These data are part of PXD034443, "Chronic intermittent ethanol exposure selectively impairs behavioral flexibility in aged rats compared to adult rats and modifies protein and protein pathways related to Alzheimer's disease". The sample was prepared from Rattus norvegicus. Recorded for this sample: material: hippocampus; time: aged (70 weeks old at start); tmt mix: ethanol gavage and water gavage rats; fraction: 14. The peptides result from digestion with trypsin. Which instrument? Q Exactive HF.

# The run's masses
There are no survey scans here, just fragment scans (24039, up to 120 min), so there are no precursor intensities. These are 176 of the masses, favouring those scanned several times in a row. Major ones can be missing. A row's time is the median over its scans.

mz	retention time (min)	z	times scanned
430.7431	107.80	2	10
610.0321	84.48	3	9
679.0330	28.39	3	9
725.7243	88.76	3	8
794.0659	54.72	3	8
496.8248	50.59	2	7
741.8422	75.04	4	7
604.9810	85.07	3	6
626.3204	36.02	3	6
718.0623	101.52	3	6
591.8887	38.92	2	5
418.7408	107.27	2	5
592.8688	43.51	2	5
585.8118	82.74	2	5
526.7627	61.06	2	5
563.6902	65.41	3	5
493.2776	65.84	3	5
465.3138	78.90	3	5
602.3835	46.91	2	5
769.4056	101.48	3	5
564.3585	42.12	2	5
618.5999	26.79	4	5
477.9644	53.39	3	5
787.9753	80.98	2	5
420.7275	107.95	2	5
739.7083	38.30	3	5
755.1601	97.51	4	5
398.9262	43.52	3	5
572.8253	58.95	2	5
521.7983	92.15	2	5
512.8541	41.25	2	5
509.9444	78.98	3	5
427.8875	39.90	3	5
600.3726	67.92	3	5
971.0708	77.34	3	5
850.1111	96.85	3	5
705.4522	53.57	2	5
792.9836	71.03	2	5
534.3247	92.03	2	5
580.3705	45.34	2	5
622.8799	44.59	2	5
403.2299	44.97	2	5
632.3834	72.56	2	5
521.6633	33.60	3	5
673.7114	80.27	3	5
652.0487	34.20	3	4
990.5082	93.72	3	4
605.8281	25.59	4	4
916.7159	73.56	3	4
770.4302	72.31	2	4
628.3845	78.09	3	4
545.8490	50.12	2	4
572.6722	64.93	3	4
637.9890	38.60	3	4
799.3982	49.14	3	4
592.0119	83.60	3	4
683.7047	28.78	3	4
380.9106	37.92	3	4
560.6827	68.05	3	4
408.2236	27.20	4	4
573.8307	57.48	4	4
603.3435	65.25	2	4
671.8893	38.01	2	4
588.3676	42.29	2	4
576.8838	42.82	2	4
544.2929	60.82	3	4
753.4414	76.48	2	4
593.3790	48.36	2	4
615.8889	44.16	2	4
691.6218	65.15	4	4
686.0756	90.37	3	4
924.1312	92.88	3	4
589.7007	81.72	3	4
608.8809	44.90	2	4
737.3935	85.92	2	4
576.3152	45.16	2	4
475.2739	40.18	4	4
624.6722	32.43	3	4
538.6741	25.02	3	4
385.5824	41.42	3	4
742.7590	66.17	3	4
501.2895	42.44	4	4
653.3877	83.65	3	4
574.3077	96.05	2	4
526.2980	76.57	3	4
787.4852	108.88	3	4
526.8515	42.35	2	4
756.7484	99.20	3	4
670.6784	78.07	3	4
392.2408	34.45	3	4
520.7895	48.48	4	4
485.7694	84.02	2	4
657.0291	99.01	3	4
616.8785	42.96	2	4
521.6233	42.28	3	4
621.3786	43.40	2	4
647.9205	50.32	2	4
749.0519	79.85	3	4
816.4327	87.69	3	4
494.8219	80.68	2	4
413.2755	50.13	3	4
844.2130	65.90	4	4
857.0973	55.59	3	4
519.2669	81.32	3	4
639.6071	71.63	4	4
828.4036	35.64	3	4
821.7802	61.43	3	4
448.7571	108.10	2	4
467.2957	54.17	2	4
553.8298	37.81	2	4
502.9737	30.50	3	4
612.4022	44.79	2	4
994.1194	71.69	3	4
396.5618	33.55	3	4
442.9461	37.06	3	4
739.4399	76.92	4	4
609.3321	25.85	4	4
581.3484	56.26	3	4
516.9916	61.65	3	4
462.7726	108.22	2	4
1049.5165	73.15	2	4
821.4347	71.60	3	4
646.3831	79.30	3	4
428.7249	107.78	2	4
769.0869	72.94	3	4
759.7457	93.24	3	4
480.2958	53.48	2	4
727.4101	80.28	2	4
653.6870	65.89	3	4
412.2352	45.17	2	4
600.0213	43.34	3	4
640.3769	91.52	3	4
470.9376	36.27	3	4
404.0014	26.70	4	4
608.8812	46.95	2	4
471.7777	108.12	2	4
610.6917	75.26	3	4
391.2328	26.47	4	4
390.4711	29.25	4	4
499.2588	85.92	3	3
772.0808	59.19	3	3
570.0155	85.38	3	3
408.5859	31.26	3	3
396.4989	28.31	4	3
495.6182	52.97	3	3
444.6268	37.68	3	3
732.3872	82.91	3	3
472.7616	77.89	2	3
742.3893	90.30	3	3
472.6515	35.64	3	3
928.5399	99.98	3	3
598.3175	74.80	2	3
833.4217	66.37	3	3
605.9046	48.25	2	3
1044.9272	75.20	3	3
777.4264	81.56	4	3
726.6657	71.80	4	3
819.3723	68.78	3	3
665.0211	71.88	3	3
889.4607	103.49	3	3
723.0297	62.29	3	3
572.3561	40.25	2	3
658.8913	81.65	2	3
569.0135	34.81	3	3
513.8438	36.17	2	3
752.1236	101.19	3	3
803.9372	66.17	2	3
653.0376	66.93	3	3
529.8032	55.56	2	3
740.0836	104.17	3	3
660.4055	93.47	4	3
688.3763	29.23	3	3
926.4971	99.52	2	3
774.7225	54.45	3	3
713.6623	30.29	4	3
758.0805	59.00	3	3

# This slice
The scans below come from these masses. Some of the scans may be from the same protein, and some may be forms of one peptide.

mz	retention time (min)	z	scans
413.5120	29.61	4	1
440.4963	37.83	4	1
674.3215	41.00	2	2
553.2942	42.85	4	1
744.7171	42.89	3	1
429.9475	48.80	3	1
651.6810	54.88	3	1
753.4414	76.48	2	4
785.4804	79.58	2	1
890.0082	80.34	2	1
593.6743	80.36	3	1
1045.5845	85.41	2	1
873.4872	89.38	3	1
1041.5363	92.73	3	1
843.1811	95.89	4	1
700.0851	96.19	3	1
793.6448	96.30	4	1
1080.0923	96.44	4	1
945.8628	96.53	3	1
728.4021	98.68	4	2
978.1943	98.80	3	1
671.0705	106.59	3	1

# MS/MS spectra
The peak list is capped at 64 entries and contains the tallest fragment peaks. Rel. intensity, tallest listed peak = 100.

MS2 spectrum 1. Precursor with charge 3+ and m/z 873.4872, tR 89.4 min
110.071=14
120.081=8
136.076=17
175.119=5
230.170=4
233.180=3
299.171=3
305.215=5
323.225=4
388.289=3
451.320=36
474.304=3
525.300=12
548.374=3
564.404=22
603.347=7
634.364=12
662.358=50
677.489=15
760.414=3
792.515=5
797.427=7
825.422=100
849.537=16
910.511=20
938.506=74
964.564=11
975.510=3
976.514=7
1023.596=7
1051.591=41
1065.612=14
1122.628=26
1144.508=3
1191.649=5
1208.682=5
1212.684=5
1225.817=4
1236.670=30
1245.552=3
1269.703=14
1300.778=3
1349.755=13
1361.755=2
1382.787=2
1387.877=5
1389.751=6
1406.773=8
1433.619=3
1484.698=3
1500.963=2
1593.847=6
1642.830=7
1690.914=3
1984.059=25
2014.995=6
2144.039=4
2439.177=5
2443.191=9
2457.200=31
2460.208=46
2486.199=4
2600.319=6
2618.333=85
Best candidate: [TMTpro]-GYHYIIANLGFTDGDLLK[TMTpro], 0.99
Protein: Glutamate receptor 2 (Gria2, P19491)
Fragment matches: 451.320 y1, 564.404 y2, 677.489 y3, 792.515 y4, 849.537 y5, 964.564 y6, 1065.612 y7, 1212.684 y8, 1269.703 y9, 1382.787 y10, 525.300 b2, 662.358 b3, 825.422 b4, 938.506 b5, 1051.591 b6, 1122.628 b7, 1236.670 b8, 1349.755 b9, 1406.773 b10, 1389.751 b10-NH3, 634.364 a3, 797.427 a4, 910.511 a5, 1023.596 a6, 1208.682 a8, 299.171 internal IAN, 110.071 H immonium, 120.081 F immonium, 136.076 Y immonium, 305.215 cleaved tag

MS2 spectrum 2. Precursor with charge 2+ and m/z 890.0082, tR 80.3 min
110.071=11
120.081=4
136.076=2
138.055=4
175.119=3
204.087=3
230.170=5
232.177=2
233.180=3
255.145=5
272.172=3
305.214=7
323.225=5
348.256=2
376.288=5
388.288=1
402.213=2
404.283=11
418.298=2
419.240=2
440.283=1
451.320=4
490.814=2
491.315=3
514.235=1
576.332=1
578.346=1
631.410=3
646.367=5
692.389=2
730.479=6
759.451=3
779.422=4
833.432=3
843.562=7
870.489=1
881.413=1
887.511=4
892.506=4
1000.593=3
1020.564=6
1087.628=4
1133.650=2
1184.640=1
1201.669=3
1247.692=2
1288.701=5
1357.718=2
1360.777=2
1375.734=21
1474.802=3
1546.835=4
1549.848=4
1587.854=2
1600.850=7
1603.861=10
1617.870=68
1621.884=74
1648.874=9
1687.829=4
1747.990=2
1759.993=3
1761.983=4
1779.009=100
Best candidate: [TMTpro]-VSSNSIQIGGLFPR, 0.99
Protein: Glutamate receptor 2 (Gria2, P19491)
Fragment matches: 175.119 y1, 272.172 y2, 419.240 y3, 646.367 y6, 759.451 y7, 887.511 y8, 1000.593 y9, 1087.628 y10, 1201.669 y11, 1288.701 y12, 1375.734 y13, 404.283 b1, 491.315 b2, 578.346 b3, 692.389 b4, 779.422 b5, 892.506 b6, 1020.564 b7, 1133.650 b8, 1247.692 b10, 1360.777 b11, 255.145 y2-NH3, 402.213 y3-NH3, 870.489 y8-NH3, 1184.640 y11-NH3, 1357.718 y13-H2O, 376.288 a1, 1779.009 precursor, 120.081 F immonium, 305.214 cleaved tag

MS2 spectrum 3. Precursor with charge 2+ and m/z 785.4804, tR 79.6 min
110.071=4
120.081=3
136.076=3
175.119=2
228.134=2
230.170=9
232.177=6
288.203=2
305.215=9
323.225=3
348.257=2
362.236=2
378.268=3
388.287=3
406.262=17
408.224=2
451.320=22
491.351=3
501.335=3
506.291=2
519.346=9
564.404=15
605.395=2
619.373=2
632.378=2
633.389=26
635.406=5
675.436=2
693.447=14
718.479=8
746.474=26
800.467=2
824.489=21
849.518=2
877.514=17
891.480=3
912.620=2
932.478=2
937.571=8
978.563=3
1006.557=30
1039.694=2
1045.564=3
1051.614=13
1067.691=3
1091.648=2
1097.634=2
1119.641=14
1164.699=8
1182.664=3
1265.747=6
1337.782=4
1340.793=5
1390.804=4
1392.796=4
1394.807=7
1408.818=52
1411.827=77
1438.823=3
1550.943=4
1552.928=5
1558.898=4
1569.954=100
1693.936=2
Best candidate: [TMTpro]-TINIMELK[TMTpro], 0.99
Protein: Glutamate receptor 2 (Gria2, P19491)
Fragment matches: 451.320 y1, 564.404 y2, 693.447 y3, 824.489 y4, 937.571 y5, 1051.614 y6, 1164.699 y7, 406.262 b1, 519.346 b2, 633.389 b3, 746.474 b4, 877.514 b5, 1006.557 b6, 1119.641 b7, 675.436 y3-H2O, 501.335 b2-H2O, 378.268 a1, 491.351 a2, 605.395 a3, 718.479 a4, 849.518 a5, 978.563 a6, 1091.648 a7, 1569.954 precursor, 228.134 internal IN, 305.215 cleaved tag

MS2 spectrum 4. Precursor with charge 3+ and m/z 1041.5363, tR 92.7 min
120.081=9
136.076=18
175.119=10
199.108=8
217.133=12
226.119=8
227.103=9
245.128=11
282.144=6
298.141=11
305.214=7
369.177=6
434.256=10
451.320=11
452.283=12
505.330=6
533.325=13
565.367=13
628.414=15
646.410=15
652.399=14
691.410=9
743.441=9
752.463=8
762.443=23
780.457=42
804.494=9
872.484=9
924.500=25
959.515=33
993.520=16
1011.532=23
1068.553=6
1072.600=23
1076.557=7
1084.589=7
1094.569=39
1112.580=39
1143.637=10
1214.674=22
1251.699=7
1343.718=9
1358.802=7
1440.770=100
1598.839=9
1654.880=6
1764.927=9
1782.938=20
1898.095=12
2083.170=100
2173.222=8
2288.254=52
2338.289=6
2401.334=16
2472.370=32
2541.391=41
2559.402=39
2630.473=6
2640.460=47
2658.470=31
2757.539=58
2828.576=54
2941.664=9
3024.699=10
Best candidate: unidentified

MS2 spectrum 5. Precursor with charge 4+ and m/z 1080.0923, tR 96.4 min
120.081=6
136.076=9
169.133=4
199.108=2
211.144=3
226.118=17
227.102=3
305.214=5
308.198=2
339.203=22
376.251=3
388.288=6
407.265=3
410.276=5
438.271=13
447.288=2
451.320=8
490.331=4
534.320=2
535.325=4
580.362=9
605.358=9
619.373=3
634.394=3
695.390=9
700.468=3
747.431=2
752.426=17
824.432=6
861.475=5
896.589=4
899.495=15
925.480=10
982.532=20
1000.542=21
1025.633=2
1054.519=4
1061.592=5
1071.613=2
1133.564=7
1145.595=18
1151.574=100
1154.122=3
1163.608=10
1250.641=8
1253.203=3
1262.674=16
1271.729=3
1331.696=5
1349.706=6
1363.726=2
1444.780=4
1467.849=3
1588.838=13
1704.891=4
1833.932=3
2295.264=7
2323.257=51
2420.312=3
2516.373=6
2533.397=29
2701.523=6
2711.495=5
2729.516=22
Best candidate: [TMTpro]-AASAFFTYVSLNQEGK[TMTpro]PLPVPQLVPETEDEK[TMTpro], 0.99
Protein: Cytosolic acyl coenzyme A thioester hydrolase (Acot7, Q64559)
Fragment matches: 451.320 y1, 580.362 y2, 695.390 y3, 824.432 y4, 925.480 y5, 1054.519 y6, 1151.574 y7, 1250.641 y8, 1363.726 y9, 1588.838 y11, 376.251 b1, 447.288 b2, 534.320 b3, 605.358 b4, 752.426 b5, 899.495 b6, 1000.542 b7, 1163.608 b8, 1262.674 b9, 1349.706 b10, 1704.891 b13, 1833.932 b14, 2323.257 b16, 2420.312 b17, 2533.397 b18, 2729.516 b20, 1133.564 y7-H2O, 982.532 b7-H2O, 1145.595 b8-H2O, 1331.696 b10-H2O, 1444.780 b11-H2O, 2516.373 b18-NH3, 2711.495 b20-H2O, 2295.264 a16, 2701.523 a20, 199.108 internal PE-CO, 211.144 internal PL, 226.118 internal PQ, 227.102 internal PE, 308.198 internal PLP, 339.203 internal PQL, 407.265 internal PLPV, 438.271 internal VPQL, 490.331 internal GK[TMTpro], 535.325 internal PVPQL, 619.373 internal EGK[TMTpro], 634.394 internal PVPQLV, 700.468 internal GK[TMTpro]PL, 747.431 internal QEGK[TMTpro], 120.081 F immonium, 136.076 Y immonium, 305.214 cleaved tag

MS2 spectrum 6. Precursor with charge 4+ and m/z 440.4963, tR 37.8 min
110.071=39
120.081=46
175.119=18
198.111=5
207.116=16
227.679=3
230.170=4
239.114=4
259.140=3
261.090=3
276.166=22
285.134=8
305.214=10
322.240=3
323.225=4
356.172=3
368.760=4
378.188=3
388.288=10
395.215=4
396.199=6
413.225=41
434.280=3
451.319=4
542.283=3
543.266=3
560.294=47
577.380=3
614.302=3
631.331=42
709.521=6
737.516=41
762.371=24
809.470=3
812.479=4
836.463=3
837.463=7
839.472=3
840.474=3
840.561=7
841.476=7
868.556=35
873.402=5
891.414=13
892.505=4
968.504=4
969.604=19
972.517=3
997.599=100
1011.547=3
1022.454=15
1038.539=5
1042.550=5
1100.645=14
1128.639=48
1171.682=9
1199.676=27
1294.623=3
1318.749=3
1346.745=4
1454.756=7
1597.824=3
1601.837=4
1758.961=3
Best candidate: [TMTpro]-K[TMTpro]MEMAFHTR, 0.99
Protein: Neurolysin, mitochondrial (Nln, P42676)
Fragment matches: 175.119 y1, 276.166 y2, 413.225 y3, 207.116 y3(2+), 560.294 y4, 631.331 y5, 762.371 y6, 891.414 y7, 1022.454 y8, 737.516 b1, 868.556 b2, 997.599 b3, 1128.639 b4, 1199.676 b5, 1346.745 b6, 259.140 y2-NH3, 395.215 y3-H2O, 396.199 y3-NH3, 198.111 y3-H2O(2+), 542.283 y4-H2O, 543.266 y4-NH3, 614.302 y5-NH3, 873.402 y7-H2O, 709.521 a1, 840.561 a2, 969.604 a3, 1100.645 a4, 1171.682 a5, 1318.749 a6, 1758.961 precursor, 239.114 internal HT, 261.090 internal ME, 285.134 internal FH, 356.172 internal AFH, 110.071 H immonium, 120.081 F immonium, 305.214 cleaved tag

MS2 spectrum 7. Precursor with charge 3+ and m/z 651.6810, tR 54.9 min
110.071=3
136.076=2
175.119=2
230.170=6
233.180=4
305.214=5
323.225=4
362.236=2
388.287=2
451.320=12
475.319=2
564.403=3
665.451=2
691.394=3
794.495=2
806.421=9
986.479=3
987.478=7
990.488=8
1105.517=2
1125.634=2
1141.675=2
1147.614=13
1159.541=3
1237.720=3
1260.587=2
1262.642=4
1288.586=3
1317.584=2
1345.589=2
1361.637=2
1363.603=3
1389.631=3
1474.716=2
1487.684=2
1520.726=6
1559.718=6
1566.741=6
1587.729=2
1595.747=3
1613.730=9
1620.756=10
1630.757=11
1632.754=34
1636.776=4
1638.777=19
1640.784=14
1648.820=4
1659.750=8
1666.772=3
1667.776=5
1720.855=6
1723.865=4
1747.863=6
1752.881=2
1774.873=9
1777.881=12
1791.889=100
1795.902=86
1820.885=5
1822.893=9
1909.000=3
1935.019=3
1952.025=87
Best candidate: no reliable match

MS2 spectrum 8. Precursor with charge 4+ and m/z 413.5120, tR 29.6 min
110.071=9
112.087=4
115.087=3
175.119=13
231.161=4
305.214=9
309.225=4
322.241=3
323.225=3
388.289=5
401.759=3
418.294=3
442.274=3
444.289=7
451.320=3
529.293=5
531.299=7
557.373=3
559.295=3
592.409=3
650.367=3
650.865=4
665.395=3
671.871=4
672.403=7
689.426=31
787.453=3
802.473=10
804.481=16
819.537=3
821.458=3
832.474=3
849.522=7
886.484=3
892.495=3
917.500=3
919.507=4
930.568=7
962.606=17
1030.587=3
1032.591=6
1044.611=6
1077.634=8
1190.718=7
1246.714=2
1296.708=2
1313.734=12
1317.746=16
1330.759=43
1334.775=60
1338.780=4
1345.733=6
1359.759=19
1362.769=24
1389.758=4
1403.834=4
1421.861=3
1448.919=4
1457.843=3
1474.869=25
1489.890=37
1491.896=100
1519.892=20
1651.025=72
Best candidate: [TMTpro]-RLDIQNK[TMTpro]R, 0.99
Protein: Transcriptional regulator protein Pur-beta (Purb, Q68A21)
Fragment matches: 175.119 y1, 849.522 y4, 962.606 y5, 1077.634 y6, 1190.718 y7, 231.161 b1(2+), 689.426 b3, 401.759 b4(2+), 930.568 b5, 1044.611 b6, 557.373 b2-NH3, 672.403 b3-NH3, 1651.025 precursor, 112.087 R-NH3 immonium, 305.214 cleaved tag

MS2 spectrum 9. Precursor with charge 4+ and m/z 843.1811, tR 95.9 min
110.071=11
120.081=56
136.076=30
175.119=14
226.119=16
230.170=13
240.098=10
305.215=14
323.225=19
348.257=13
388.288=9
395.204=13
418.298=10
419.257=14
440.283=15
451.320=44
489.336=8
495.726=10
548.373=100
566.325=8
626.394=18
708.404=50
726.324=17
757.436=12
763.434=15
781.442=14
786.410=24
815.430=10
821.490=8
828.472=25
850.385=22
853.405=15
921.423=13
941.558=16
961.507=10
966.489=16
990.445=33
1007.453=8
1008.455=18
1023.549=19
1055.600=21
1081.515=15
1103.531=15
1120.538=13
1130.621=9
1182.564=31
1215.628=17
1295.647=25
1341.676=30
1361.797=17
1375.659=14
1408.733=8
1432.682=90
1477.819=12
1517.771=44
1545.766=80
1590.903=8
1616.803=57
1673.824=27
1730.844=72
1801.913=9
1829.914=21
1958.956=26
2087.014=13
Best candidate: [TMTpro]-AIHMALNC[Carbamidomethyl]C[Carbamidomethyl]GIAGGVEQFISDIC[Carbamidomethyl]PK[TMTpro], 0.98
Protein: CD9 antigen (Cd9, P40241)
Fragment matches: 451.320 y1, 548.373 y2, 708.404 y3, 821.490 y4, 1023.549 y6, 489.336 b2, 626.394 b3, 757.436 b4, 828.472 b5, 941.558 b6, 1055.600 b7, 1215.628 b8, 1375.659 b9, 1432.682 b10, 1545.766 b11, 1616.803 b12, 1673.824 b13, 1730.844 b14, 1829.914 b15, 1958.956 b16, 2087.014 b17, 348.257 a1, 1517.771 a11, 1801.913 a15, 110.071 H immonium, 120.081 F immonium, 305.215 cleaved tag
Another precursor seems to contribute: [TMTpro]-GGSDNDASLIITDLTLEDYGR [z=3] - 175.119 y1, 395.204 y3, 419.257 b2, 850.385 b6, 853.405 y7, 921.423 b7, 966.489 y8, 1008.455 b8, 1081.515 y9, 1182.564 y10, 1295.647 y11, 1408.733 y12

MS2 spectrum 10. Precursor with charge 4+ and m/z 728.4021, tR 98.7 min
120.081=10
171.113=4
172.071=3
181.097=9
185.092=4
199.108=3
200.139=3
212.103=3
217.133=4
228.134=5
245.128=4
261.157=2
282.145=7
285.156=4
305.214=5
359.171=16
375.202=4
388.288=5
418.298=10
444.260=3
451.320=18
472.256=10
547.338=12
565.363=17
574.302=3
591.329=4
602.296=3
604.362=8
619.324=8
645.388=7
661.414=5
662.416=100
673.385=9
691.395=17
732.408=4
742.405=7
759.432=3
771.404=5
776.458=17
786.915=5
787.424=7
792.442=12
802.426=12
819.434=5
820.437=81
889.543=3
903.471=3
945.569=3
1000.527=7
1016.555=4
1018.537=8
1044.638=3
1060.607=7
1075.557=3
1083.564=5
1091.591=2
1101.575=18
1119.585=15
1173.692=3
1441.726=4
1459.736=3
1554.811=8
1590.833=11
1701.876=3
Best candidate: [TMTpro]-IEGSEPTTPFNLFIGNLNPNK[TMTpro], 0.99
Protein: Nucleolin (Ncl, P13383)
Fragment matches: 451.320 y1, 565.363 y2, 662.416 y3, 776.458 y4, 889.543 y5, 1060.607 y7, 1173.692 y8, 418.298 b1, 547.338 b2, 604.362 b3, 691.395 b4, 820.437 b5, 1018.537 b7, 1119.585 b8, 1590.833 b12, 645.388 y3-NH3, 759.432 y4-NH3, 673.385 b4-H2O, 802.426 b5-H2O, 1000.527 b7-H2O, 1101.575 b8-H2O, 1459.736 b11-H2O, 792.442 a5, 1091.591 a8, 171.113 internal IG, 172.071 internal GN, 181.097 internal PT-H2O, 199.108 internal PT, 200.139 internal NL-CO, 212.103 internal NP, 217.133 internal PF-CO, 228.134 internal NL, 245.128 internal PF, 261.157 internal LF, 285.156 internal IGN, 359.171 internal PFN, 375.202 internal FNL, 472.256 internal PFNL, 619.324 internal PFNLF, 732.408 internal PFNLFI, 120.081 F immonium, 305.214 cleaved tag

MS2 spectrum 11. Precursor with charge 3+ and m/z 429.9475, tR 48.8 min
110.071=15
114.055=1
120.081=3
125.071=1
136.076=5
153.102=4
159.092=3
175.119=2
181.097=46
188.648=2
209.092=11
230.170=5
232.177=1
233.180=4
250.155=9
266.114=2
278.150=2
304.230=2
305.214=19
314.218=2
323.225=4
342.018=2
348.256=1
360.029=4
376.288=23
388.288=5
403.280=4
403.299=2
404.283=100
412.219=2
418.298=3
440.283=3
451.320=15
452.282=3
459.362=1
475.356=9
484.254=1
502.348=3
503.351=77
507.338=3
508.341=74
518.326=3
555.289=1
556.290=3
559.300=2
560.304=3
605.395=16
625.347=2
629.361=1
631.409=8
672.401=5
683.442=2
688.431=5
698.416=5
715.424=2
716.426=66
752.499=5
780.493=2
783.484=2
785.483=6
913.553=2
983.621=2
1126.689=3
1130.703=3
Best candidate: [TMTpro]-VVPT[Dehydrated]PGK[TMTpro], 0.90
Protein: Nucleolin (Ncl, P13383)
Fragment matches: 451.320 y1, 508.341 y2, 605.395 y3, 688.431 y4, 785.483 y5, 404.283 b1, 503.351 b2, 683.442 b4, 780.493 b5, 376.288 a1, 475.356 a2, 752.499 a5, 153.102 internal PT[Dehydrated]-CO, 181.097 internal PT[Dehydrated], 278.150 internal PT[Dehydrated]P, 305.214 cleaved tag

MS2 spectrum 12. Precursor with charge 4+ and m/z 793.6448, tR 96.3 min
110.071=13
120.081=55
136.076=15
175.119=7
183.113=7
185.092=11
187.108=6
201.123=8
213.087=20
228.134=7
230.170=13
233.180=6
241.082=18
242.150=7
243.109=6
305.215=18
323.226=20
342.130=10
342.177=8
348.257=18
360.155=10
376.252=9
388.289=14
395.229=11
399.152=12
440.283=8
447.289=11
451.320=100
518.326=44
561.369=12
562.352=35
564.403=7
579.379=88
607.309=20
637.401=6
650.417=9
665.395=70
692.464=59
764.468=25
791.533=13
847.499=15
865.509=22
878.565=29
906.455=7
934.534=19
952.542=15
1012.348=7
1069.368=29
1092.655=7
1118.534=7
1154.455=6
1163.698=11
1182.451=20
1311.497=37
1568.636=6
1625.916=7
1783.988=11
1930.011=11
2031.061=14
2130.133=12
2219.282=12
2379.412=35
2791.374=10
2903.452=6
Best candidate: no reliable match

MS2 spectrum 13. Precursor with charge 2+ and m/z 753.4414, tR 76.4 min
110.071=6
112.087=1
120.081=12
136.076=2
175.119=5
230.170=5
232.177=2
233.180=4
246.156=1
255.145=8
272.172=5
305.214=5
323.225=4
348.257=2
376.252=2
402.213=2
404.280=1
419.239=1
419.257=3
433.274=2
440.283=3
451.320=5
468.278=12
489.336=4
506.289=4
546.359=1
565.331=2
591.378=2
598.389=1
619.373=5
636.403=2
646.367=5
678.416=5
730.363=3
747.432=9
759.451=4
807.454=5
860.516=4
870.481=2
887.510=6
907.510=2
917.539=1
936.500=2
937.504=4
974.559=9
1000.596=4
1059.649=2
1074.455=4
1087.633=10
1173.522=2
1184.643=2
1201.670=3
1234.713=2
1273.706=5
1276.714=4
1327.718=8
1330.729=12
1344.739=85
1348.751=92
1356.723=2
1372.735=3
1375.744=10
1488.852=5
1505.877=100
Compared with scan 2, this peptide measures about 273.13 Da lighter. The peaks in common include that scan's y1, y2, y3, y6, y7, y8 and y9. Shifted by that mass: that scan's b4 to 419.257 (b1 here), b5 to 506.289 (b2 here), b6 to 619.373 (b3 here), b7 to 747.432 (b4 here), b8 to 860.516 (b5 here).
Best candidate: [TMTpro]-NSIQIGGLFPR, 0.99
Protein: Glutamate receptor 2 (Gria2, P19491)
Fragment matches: 175.119 y1, 272.172 y2, 419.239 y3, 646.367 y6, 759.451 y7, 887.510 y8, 1000.596 y9, 419.257 b1, 506.289 b2, 619.373 b3, 747.432 b4, 860.516 b5, 917.539 b6, 974.559 b7, 1087.633 b8, 1234.713 b9, 255.145 y2-NH3, 402.213 y3-NH3, 870.481 y8-NH3, 591.378 a3, 1059.649 a8, 1505.877 precursor, 112.087 R-NH3 immonium, 120.081 F immonium, 305.214 cleaved tag

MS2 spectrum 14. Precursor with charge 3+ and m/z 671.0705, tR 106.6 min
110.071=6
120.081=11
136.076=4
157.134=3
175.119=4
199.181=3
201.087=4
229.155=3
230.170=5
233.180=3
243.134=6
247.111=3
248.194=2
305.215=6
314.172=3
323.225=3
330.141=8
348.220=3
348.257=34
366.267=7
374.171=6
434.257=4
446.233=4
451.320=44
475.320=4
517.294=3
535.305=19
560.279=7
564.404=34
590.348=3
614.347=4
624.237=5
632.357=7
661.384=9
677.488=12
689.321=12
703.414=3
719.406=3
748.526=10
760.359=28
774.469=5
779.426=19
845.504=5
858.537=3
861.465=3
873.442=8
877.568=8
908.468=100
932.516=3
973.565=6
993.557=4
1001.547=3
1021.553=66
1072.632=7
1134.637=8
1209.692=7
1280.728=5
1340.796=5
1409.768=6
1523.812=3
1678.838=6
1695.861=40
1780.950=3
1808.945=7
Best candidate: [TMTpro]-ETPFELIEALLK[TMTpro], 0.99
Protein: ATP-dependent RNA helicase A (Dhx9, A0A8I6ABZ7)
Fragment matches: 451.320 y1, 564.404 y2, 677.488 y3, 748.526 y4, 877.568 y5, 434.257 b1, 535.305 b2, 632.357 b3, 779.426 b4, 908.468 b5, 1021.553 b6, 1134.637 b7, 517.294 b2-H2O, 614.347 b3-H2O, 993.557 a6, 201.087 internal EA, 243.134 internal EL, 314.172 internal IEA, 374.171 internal PFE, 120.081 F immonium, 305.215 cleaved tag

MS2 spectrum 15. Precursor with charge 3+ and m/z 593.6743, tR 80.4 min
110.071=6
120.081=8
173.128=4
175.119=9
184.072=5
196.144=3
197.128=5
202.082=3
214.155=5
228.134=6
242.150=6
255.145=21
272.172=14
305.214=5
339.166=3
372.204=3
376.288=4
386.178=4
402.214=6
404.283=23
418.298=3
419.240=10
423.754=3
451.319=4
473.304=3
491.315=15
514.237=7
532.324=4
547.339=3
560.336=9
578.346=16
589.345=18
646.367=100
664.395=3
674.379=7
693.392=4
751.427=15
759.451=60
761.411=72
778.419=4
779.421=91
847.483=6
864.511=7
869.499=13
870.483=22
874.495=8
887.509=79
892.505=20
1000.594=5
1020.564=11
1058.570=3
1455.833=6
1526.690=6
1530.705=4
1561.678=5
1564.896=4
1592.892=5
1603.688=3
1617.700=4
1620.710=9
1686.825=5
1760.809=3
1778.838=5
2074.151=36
The same neutral mass as scan 2, in a different charge state and at about the same time. The peaks in common include that scan's b7, y1, y2, y3, y6, y7, y8 and y9.
Best candidate: [TMTpro]-VSSNSIQIGGLFPR, 0.99
Protein: Glutamate receptor 2 (Gria2, P19491)
Fragment matches: 175.119 y1, 272.172 y2, 419.240 y3, 532.324 y4, 589.345 y5, 646.367 y6, 759.451 y7, 887.509 y8, 1000.594 y9, 404.283 b1, 491.315 b2, 578.346 b3, 779.421 b5, 892.505 b6, 1020.564 b7, 255.145 y2-NH3, 402.214 y3-NH3, 870.483 y8-NH3, 473.304 b2-H2O, 560.336 b3-H2O, 674.379 b4-H2O, 761.411 b5-H2O, 874.495 b6-H2O, 376.288 a1, 751.427 a5, 864.511 a6, 184.072 internal SN-H2O, 202.082 internal SN, 214.155 internal IQ-CO, 228.134 internal IGG, 242.150 internal IQ, 120.081 F immonium, 305.214 cleaved tag

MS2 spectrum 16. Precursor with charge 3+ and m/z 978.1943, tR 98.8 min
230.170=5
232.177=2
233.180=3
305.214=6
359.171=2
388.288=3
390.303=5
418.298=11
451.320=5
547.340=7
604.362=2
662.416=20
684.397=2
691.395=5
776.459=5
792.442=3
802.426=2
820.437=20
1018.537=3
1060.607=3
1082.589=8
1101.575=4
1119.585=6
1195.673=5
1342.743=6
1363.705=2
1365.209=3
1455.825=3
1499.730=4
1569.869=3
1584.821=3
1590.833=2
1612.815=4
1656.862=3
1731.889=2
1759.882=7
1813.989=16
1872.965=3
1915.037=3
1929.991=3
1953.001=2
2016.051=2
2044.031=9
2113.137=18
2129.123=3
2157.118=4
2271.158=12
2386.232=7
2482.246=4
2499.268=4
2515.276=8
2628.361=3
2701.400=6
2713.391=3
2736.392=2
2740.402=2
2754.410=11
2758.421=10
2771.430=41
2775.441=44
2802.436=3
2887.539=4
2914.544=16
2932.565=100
Best candidate: unidentified

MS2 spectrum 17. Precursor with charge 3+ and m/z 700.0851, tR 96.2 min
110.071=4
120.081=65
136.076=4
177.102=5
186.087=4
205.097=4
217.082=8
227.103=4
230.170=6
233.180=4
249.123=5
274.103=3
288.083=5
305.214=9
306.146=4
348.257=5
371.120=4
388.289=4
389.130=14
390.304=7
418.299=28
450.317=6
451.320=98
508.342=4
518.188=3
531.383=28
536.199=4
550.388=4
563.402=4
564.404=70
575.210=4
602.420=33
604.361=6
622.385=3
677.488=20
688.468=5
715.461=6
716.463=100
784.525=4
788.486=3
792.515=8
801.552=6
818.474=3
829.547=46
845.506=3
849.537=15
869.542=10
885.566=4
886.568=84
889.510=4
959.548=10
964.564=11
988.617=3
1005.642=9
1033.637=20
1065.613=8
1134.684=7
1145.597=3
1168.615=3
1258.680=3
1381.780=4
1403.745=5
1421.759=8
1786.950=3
Compared with scan 1, this peptide measures about 520.21 Da lighter. Shared peaks include that scan's y1, y2, y3, y4, y5, y6 and y7. Moved by the same mass: that scan's b5 to 418.299 (b1 here), b6 to 531.383 (b2 here), b7 to 602.420 (b3 here), b8 to 716.463 (b4 here), b9 to 829.547 (b5 here).
Best candidate: [TMTpro]-IIANLGFTDGDLLK[TMTpro], 0.99
Protein: Glutamate receptor 2 (Gria2, P19491)
Fragment matches: 451.320 y1, 564.404 y2, 677.488 y3, 792.515 y4, 849.537 y5, 964.564 y6, 1065.613 y7, 418.299 b1, 531.383 b2, 602.420 b3, 716.463 b4, 829.547 b5, 886.568 b6, 1033.637 b7, 1134.684 b8, 1421.759 b11, 869.542 b6-NH3, 1403.745 b11-H2O, 390.304 a1, 688.468 a4, 801.552 a5, 1005.642 a7, 177.102 internal GF-CO, 186.087 internal AN, 205.097 internal GF, 217.082 internal TD, 249.123 internal FT, 274.103 internal TDG, 288.083 internal DGD, 306.146 internal GFT, 389.130 internal TDGD, 120.081 F immonium, 305.214 cleaved tag

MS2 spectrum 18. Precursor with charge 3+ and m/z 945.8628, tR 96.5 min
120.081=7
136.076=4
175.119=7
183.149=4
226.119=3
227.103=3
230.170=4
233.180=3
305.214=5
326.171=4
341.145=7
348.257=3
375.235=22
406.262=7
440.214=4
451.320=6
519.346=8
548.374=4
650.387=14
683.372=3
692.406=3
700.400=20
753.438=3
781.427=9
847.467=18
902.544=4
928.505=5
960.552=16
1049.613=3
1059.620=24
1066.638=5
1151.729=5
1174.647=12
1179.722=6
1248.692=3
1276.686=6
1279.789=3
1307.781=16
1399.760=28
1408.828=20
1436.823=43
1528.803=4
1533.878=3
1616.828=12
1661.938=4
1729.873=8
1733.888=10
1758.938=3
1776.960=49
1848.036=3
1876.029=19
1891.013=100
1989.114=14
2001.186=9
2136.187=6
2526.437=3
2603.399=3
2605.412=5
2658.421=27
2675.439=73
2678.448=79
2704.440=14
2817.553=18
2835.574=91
Best candidate: [TMTpro]-FTRPIFIQEPQDVIFPLDLSR, 0.98
Protein: Contactin-6 (Cntn6, P97528)
Fragment matches: 175.119 y1, 375.235 y3, 700.400 y6, 847.467 y7, 960.552 y8, 1059.620 y9, 1174.647 y10, 1399.760 y12, 1528.803 y13, 1066.638 b6, 1179.722 b7, 1307.781 b8, 1436.823 b9, 1533.878 b10, 1661.938 b11, 1776.960 b12, 1876.029 b13, 1989.114 b14, 2136.187 b15, 683.372 y6-NH3, 692.406 b3-NH3, 902.544 b5-NH3, 1049.613 b6-NH3, 1758.938 b12-H2O, 1151.729 a7, 1279.789 a8, 1408.828 a9, 1848.036 a13, 2835.574 precursor, 326.171 internal PLD, 341.145 internal PQD, 440.214 internal PQDV, 120.081 F immonium, 305.214 cleaved tag

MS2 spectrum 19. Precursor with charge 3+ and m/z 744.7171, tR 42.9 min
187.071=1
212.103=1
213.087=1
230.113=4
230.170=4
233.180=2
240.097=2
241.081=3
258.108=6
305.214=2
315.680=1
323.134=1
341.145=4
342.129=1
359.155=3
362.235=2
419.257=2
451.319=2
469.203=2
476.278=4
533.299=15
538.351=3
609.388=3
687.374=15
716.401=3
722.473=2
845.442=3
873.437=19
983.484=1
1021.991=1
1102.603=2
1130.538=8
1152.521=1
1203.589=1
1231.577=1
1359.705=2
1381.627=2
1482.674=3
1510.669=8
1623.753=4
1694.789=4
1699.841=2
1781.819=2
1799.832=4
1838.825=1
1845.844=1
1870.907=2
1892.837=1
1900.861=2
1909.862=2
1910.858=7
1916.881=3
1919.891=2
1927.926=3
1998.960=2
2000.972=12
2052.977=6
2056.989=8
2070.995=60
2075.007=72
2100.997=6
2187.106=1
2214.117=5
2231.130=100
Best candidate: no reliable match

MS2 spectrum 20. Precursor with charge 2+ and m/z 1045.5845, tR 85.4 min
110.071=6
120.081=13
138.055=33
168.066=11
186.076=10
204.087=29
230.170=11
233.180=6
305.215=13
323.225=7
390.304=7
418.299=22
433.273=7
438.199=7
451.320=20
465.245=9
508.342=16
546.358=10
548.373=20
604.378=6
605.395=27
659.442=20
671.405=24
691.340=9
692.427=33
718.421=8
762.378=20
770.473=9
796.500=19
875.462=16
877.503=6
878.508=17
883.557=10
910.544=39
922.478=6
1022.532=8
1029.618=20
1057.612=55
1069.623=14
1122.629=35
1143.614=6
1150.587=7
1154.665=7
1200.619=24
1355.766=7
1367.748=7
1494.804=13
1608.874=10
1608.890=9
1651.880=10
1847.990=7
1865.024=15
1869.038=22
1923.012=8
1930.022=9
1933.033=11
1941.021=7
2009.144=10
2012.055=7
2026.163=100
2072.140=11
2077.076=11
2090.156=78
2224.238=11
Best candidate: [TMTpro]-IWNGM[Oxidation]VGELVYGK[TMTpro], 0.90
Protein: Glutamate receptor 2 (Gria2, P19491) (or a close relative)
Fragment matches: 451.320 y1, 508.342 y2, 671.405 y3, 770.473 y4, 883.557 y5, 1069.623 y7, 418.299 b1, 604.378 b2, 718.421 b3, 922.478 b5, 1608.874 y12-CH4SO, 1143.614 b8-CH4SO, 1355.766 b10-CH4SO, 390.304 a1, 2090.156 precursor, 305.215 cleaved tag
Another precursor seems to contribute: [TMTpro]-QLLHNFPPDQLTSSGAPFWSGPK[TMTpro] [z=3] - 546.358 b2, 548.373 y2, 605.395 y3, 659.442 b3, 692.427 y4, 796.500 b4, 878.508 y5, 910.544 b5, 1057.612 b6, 1122.629 y7, 1154.665 b7, 1494.804 b10

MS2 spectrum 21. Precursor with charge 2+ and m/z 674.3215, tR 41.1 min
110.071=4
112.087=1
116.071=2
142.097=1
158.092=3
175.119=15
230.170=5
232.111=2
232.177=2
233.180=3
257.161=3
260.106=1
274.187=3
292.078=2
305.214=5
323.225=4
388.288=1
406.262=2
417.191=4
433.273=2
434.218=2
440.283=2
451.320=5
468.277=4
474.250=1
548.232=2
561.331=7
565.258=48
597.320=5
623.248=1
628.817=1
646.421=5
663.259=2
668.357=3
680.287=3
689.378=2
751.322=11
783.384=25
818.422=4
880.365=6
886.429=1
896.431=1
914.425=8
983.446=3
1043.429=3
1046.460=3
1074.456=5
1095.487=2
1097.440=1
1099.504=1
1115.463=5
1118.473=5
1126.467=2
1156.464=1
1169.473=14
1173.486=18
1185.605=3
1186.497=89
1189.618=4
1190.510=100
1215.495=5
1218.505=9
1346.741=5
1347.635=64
Best candidate: [TMTpro]-YEADMC[Carbamidomethyl]VR, 0.99
Protein: 1-acylglycerol-3-phosphate O-acyltransferase 3 (Predicted), isoform CRA_b (Agpat3, A6JK33)
Fragment matches: 175.119 y1, 274.187 y2, 434.218 y3, 565.258 y4, 680.287 y5, 751.322 y6, 880.365 y7, 468.277 b1, 597.320 b2, 668.357 b3, 783.384 b4, 914.425 b5, 1074.456 b6, 158.092 y1-NH3, 257.161 y2-NH3, 417.191 y3-NH3, 548.232 y4-NH3, 663.259 y5-NH3, 440.283 a1, 886.429 a5, 1046.460 a6, 1347.635 precursor, 112.087 R-NH3 immonium, 305.214 cleaved tag

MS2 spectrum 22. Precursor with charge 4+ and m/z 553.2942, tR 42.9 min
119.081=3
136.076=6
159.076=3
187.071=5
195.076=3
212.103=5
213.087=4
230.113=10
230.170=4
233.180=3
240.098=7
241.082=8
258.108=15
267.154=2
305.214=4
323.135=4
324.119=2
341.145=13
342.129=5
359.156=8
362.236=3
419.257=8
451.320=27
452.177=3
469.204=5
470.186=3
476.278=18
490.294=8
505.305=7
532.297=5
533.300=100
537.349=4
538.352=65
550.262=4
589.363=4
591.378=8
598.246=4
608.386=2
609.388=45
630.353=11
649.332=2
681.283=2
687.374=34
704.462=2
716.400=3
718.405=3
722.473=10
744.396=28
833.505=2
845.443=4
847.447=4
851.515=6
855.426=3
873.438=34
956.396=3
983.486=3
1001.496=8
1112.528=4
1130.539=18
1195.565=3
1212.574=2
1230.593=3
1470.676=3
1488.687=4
Best candidate: [TMTpro]-GGGGPGGEQETQELASK[TMTpro], 0.99
Protein: Transcriptional regulator protein Pur-beta (Purb, Q68A21)
Fragment matches: 451.320 y1, 538.352 y2, 609.388 y3, 722.473 y4, 851.515 y5, 490.294 y6(2+), 362.236 b1, 419.257 b2, 476.278 b3, 533.300 b4, 630.353 b5, 687.374 b6, 744.396 b7, 873.438 b8, 1001.496 b9, 1130.539 b10, 1488.687 b13, 591.378 y3-H2O, 704.462 y4-H2O, 833.505 y5-H2O, 532.297 y7-NH3(2+), 855.426 b8-H2O, 983.486 b9-H2O, 1112.528 b10-H2O, 1470.676 b13-H2O, 505.305 a4, 716.400 a7, 845.443 a8, 159.076 internal AS, 187.071 internal GE, 212.103 internal GGP, 230.113 internal TQ, 240.098 internal EQ-H2O, 258.108 internal EQ, 341.145 internal PGGE, 359.156 internal QET, 469.204 internal PGGEQ, 598.246 internal PGGEQE, 305.214 cleaved tag

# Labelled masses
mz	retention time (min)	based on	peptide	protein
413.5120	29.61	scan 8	[TMTpro]-RLDIQNK[TMTpro]R	Purb
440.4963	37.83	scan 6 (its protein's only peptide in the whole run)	[TMTpro]-K[TMTpro]MEMAFHTR	Nln (rests on one peptide)
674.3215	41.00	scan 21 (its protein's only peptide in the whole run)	[TMTpro]-YEADMC[Carbamidomethyl]VR	Agpat3 (rests on one peptide)
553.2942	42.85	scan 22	[TMTpro]-GGGGPGGEQETQELASK[TMTpro]	Purb
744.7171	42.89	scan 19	unassigned	-
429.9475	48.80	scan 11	[TMTpro]-VVPT[Dehydrated]PGK[TMTpro]	Ncl
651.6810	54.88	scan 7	unassigned	-
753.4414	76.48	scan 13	[TMTpro]-NSIQIGGLFPR	Gria2
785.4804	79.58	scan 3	[TMTpro]-TINIMELK[TMTpro]	Gria2
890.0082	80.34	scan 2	[TMTpro]-VSSNSIQIGGLFPR	Gria2
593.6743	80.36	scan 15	[TMTpro]-VSSNSIQIGGLFPR	Gria2
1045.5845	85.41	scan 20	[TMTpro]-IWNGM[Oxidation]VGELVYGK[TMTpro]	Gria2 (or a close relative)
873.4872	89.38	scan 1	[TMTpro]-GYHYIIANLGFTDGDLLK[TMTpro]	Gria2
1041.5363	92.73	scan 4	unassigned	-
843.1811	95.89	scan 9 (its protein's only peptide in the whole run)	[TMTpro]-AIHMALNC[Carbamidomethyl]C[Carbamidomethyl]GIAGGVEQFISDIC[Carbamidomethyl]PK[TMTpro]	Cd9 (rests on one peptide)
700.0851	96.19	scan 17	[TMTpro]-IIANLGFTDGDLLK[TMTpro]	Gria2
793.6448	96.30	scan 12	unassigned	-
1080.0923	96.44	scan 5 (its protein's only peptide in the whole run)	[TMTpro]-AASAFFTYVSLNQEGK[TMTpro]PLPVPQLVPETEDEK[TMTpro]	Acot7 (rests on one peptide)
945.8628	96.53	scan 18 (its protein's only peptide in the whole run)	[TMTpro]-FTRPIFIQEPQDVIFPLDLSR	Cntn6 (rests on one peptide)
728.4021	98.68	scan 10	[TMTpro]-IEGSEPTTPFNLFIGNLNPNK[TMTpro]	Ncl
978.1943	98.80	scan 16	unassigned	-
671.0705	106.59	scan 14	[TMTpro]-ETPFELIEALLK[TMTpro]	Dhx9

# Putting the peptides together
- Scans 1, 2, 3, 13, 15, 17 and 20: 6 peptides of Glutamate receptor 2 (Gria2, P19491). These scans cover residues 22-35, 232-249, 372-379 and 480-492 of its 883 residues. 1 of the peptides could also come from a close relative.
- Scans 8 and 22: 2 peptides of Transcriptional regulator protein Pur-beta (Purb, Q68A21). These scans cover residues 24-48 of its 315 residues.
- Scans 10 and 11: 2 peptides of Nucleolin (Ncl, P13383). These scans cover residues 103-109 and 302-322 of its 713 residues.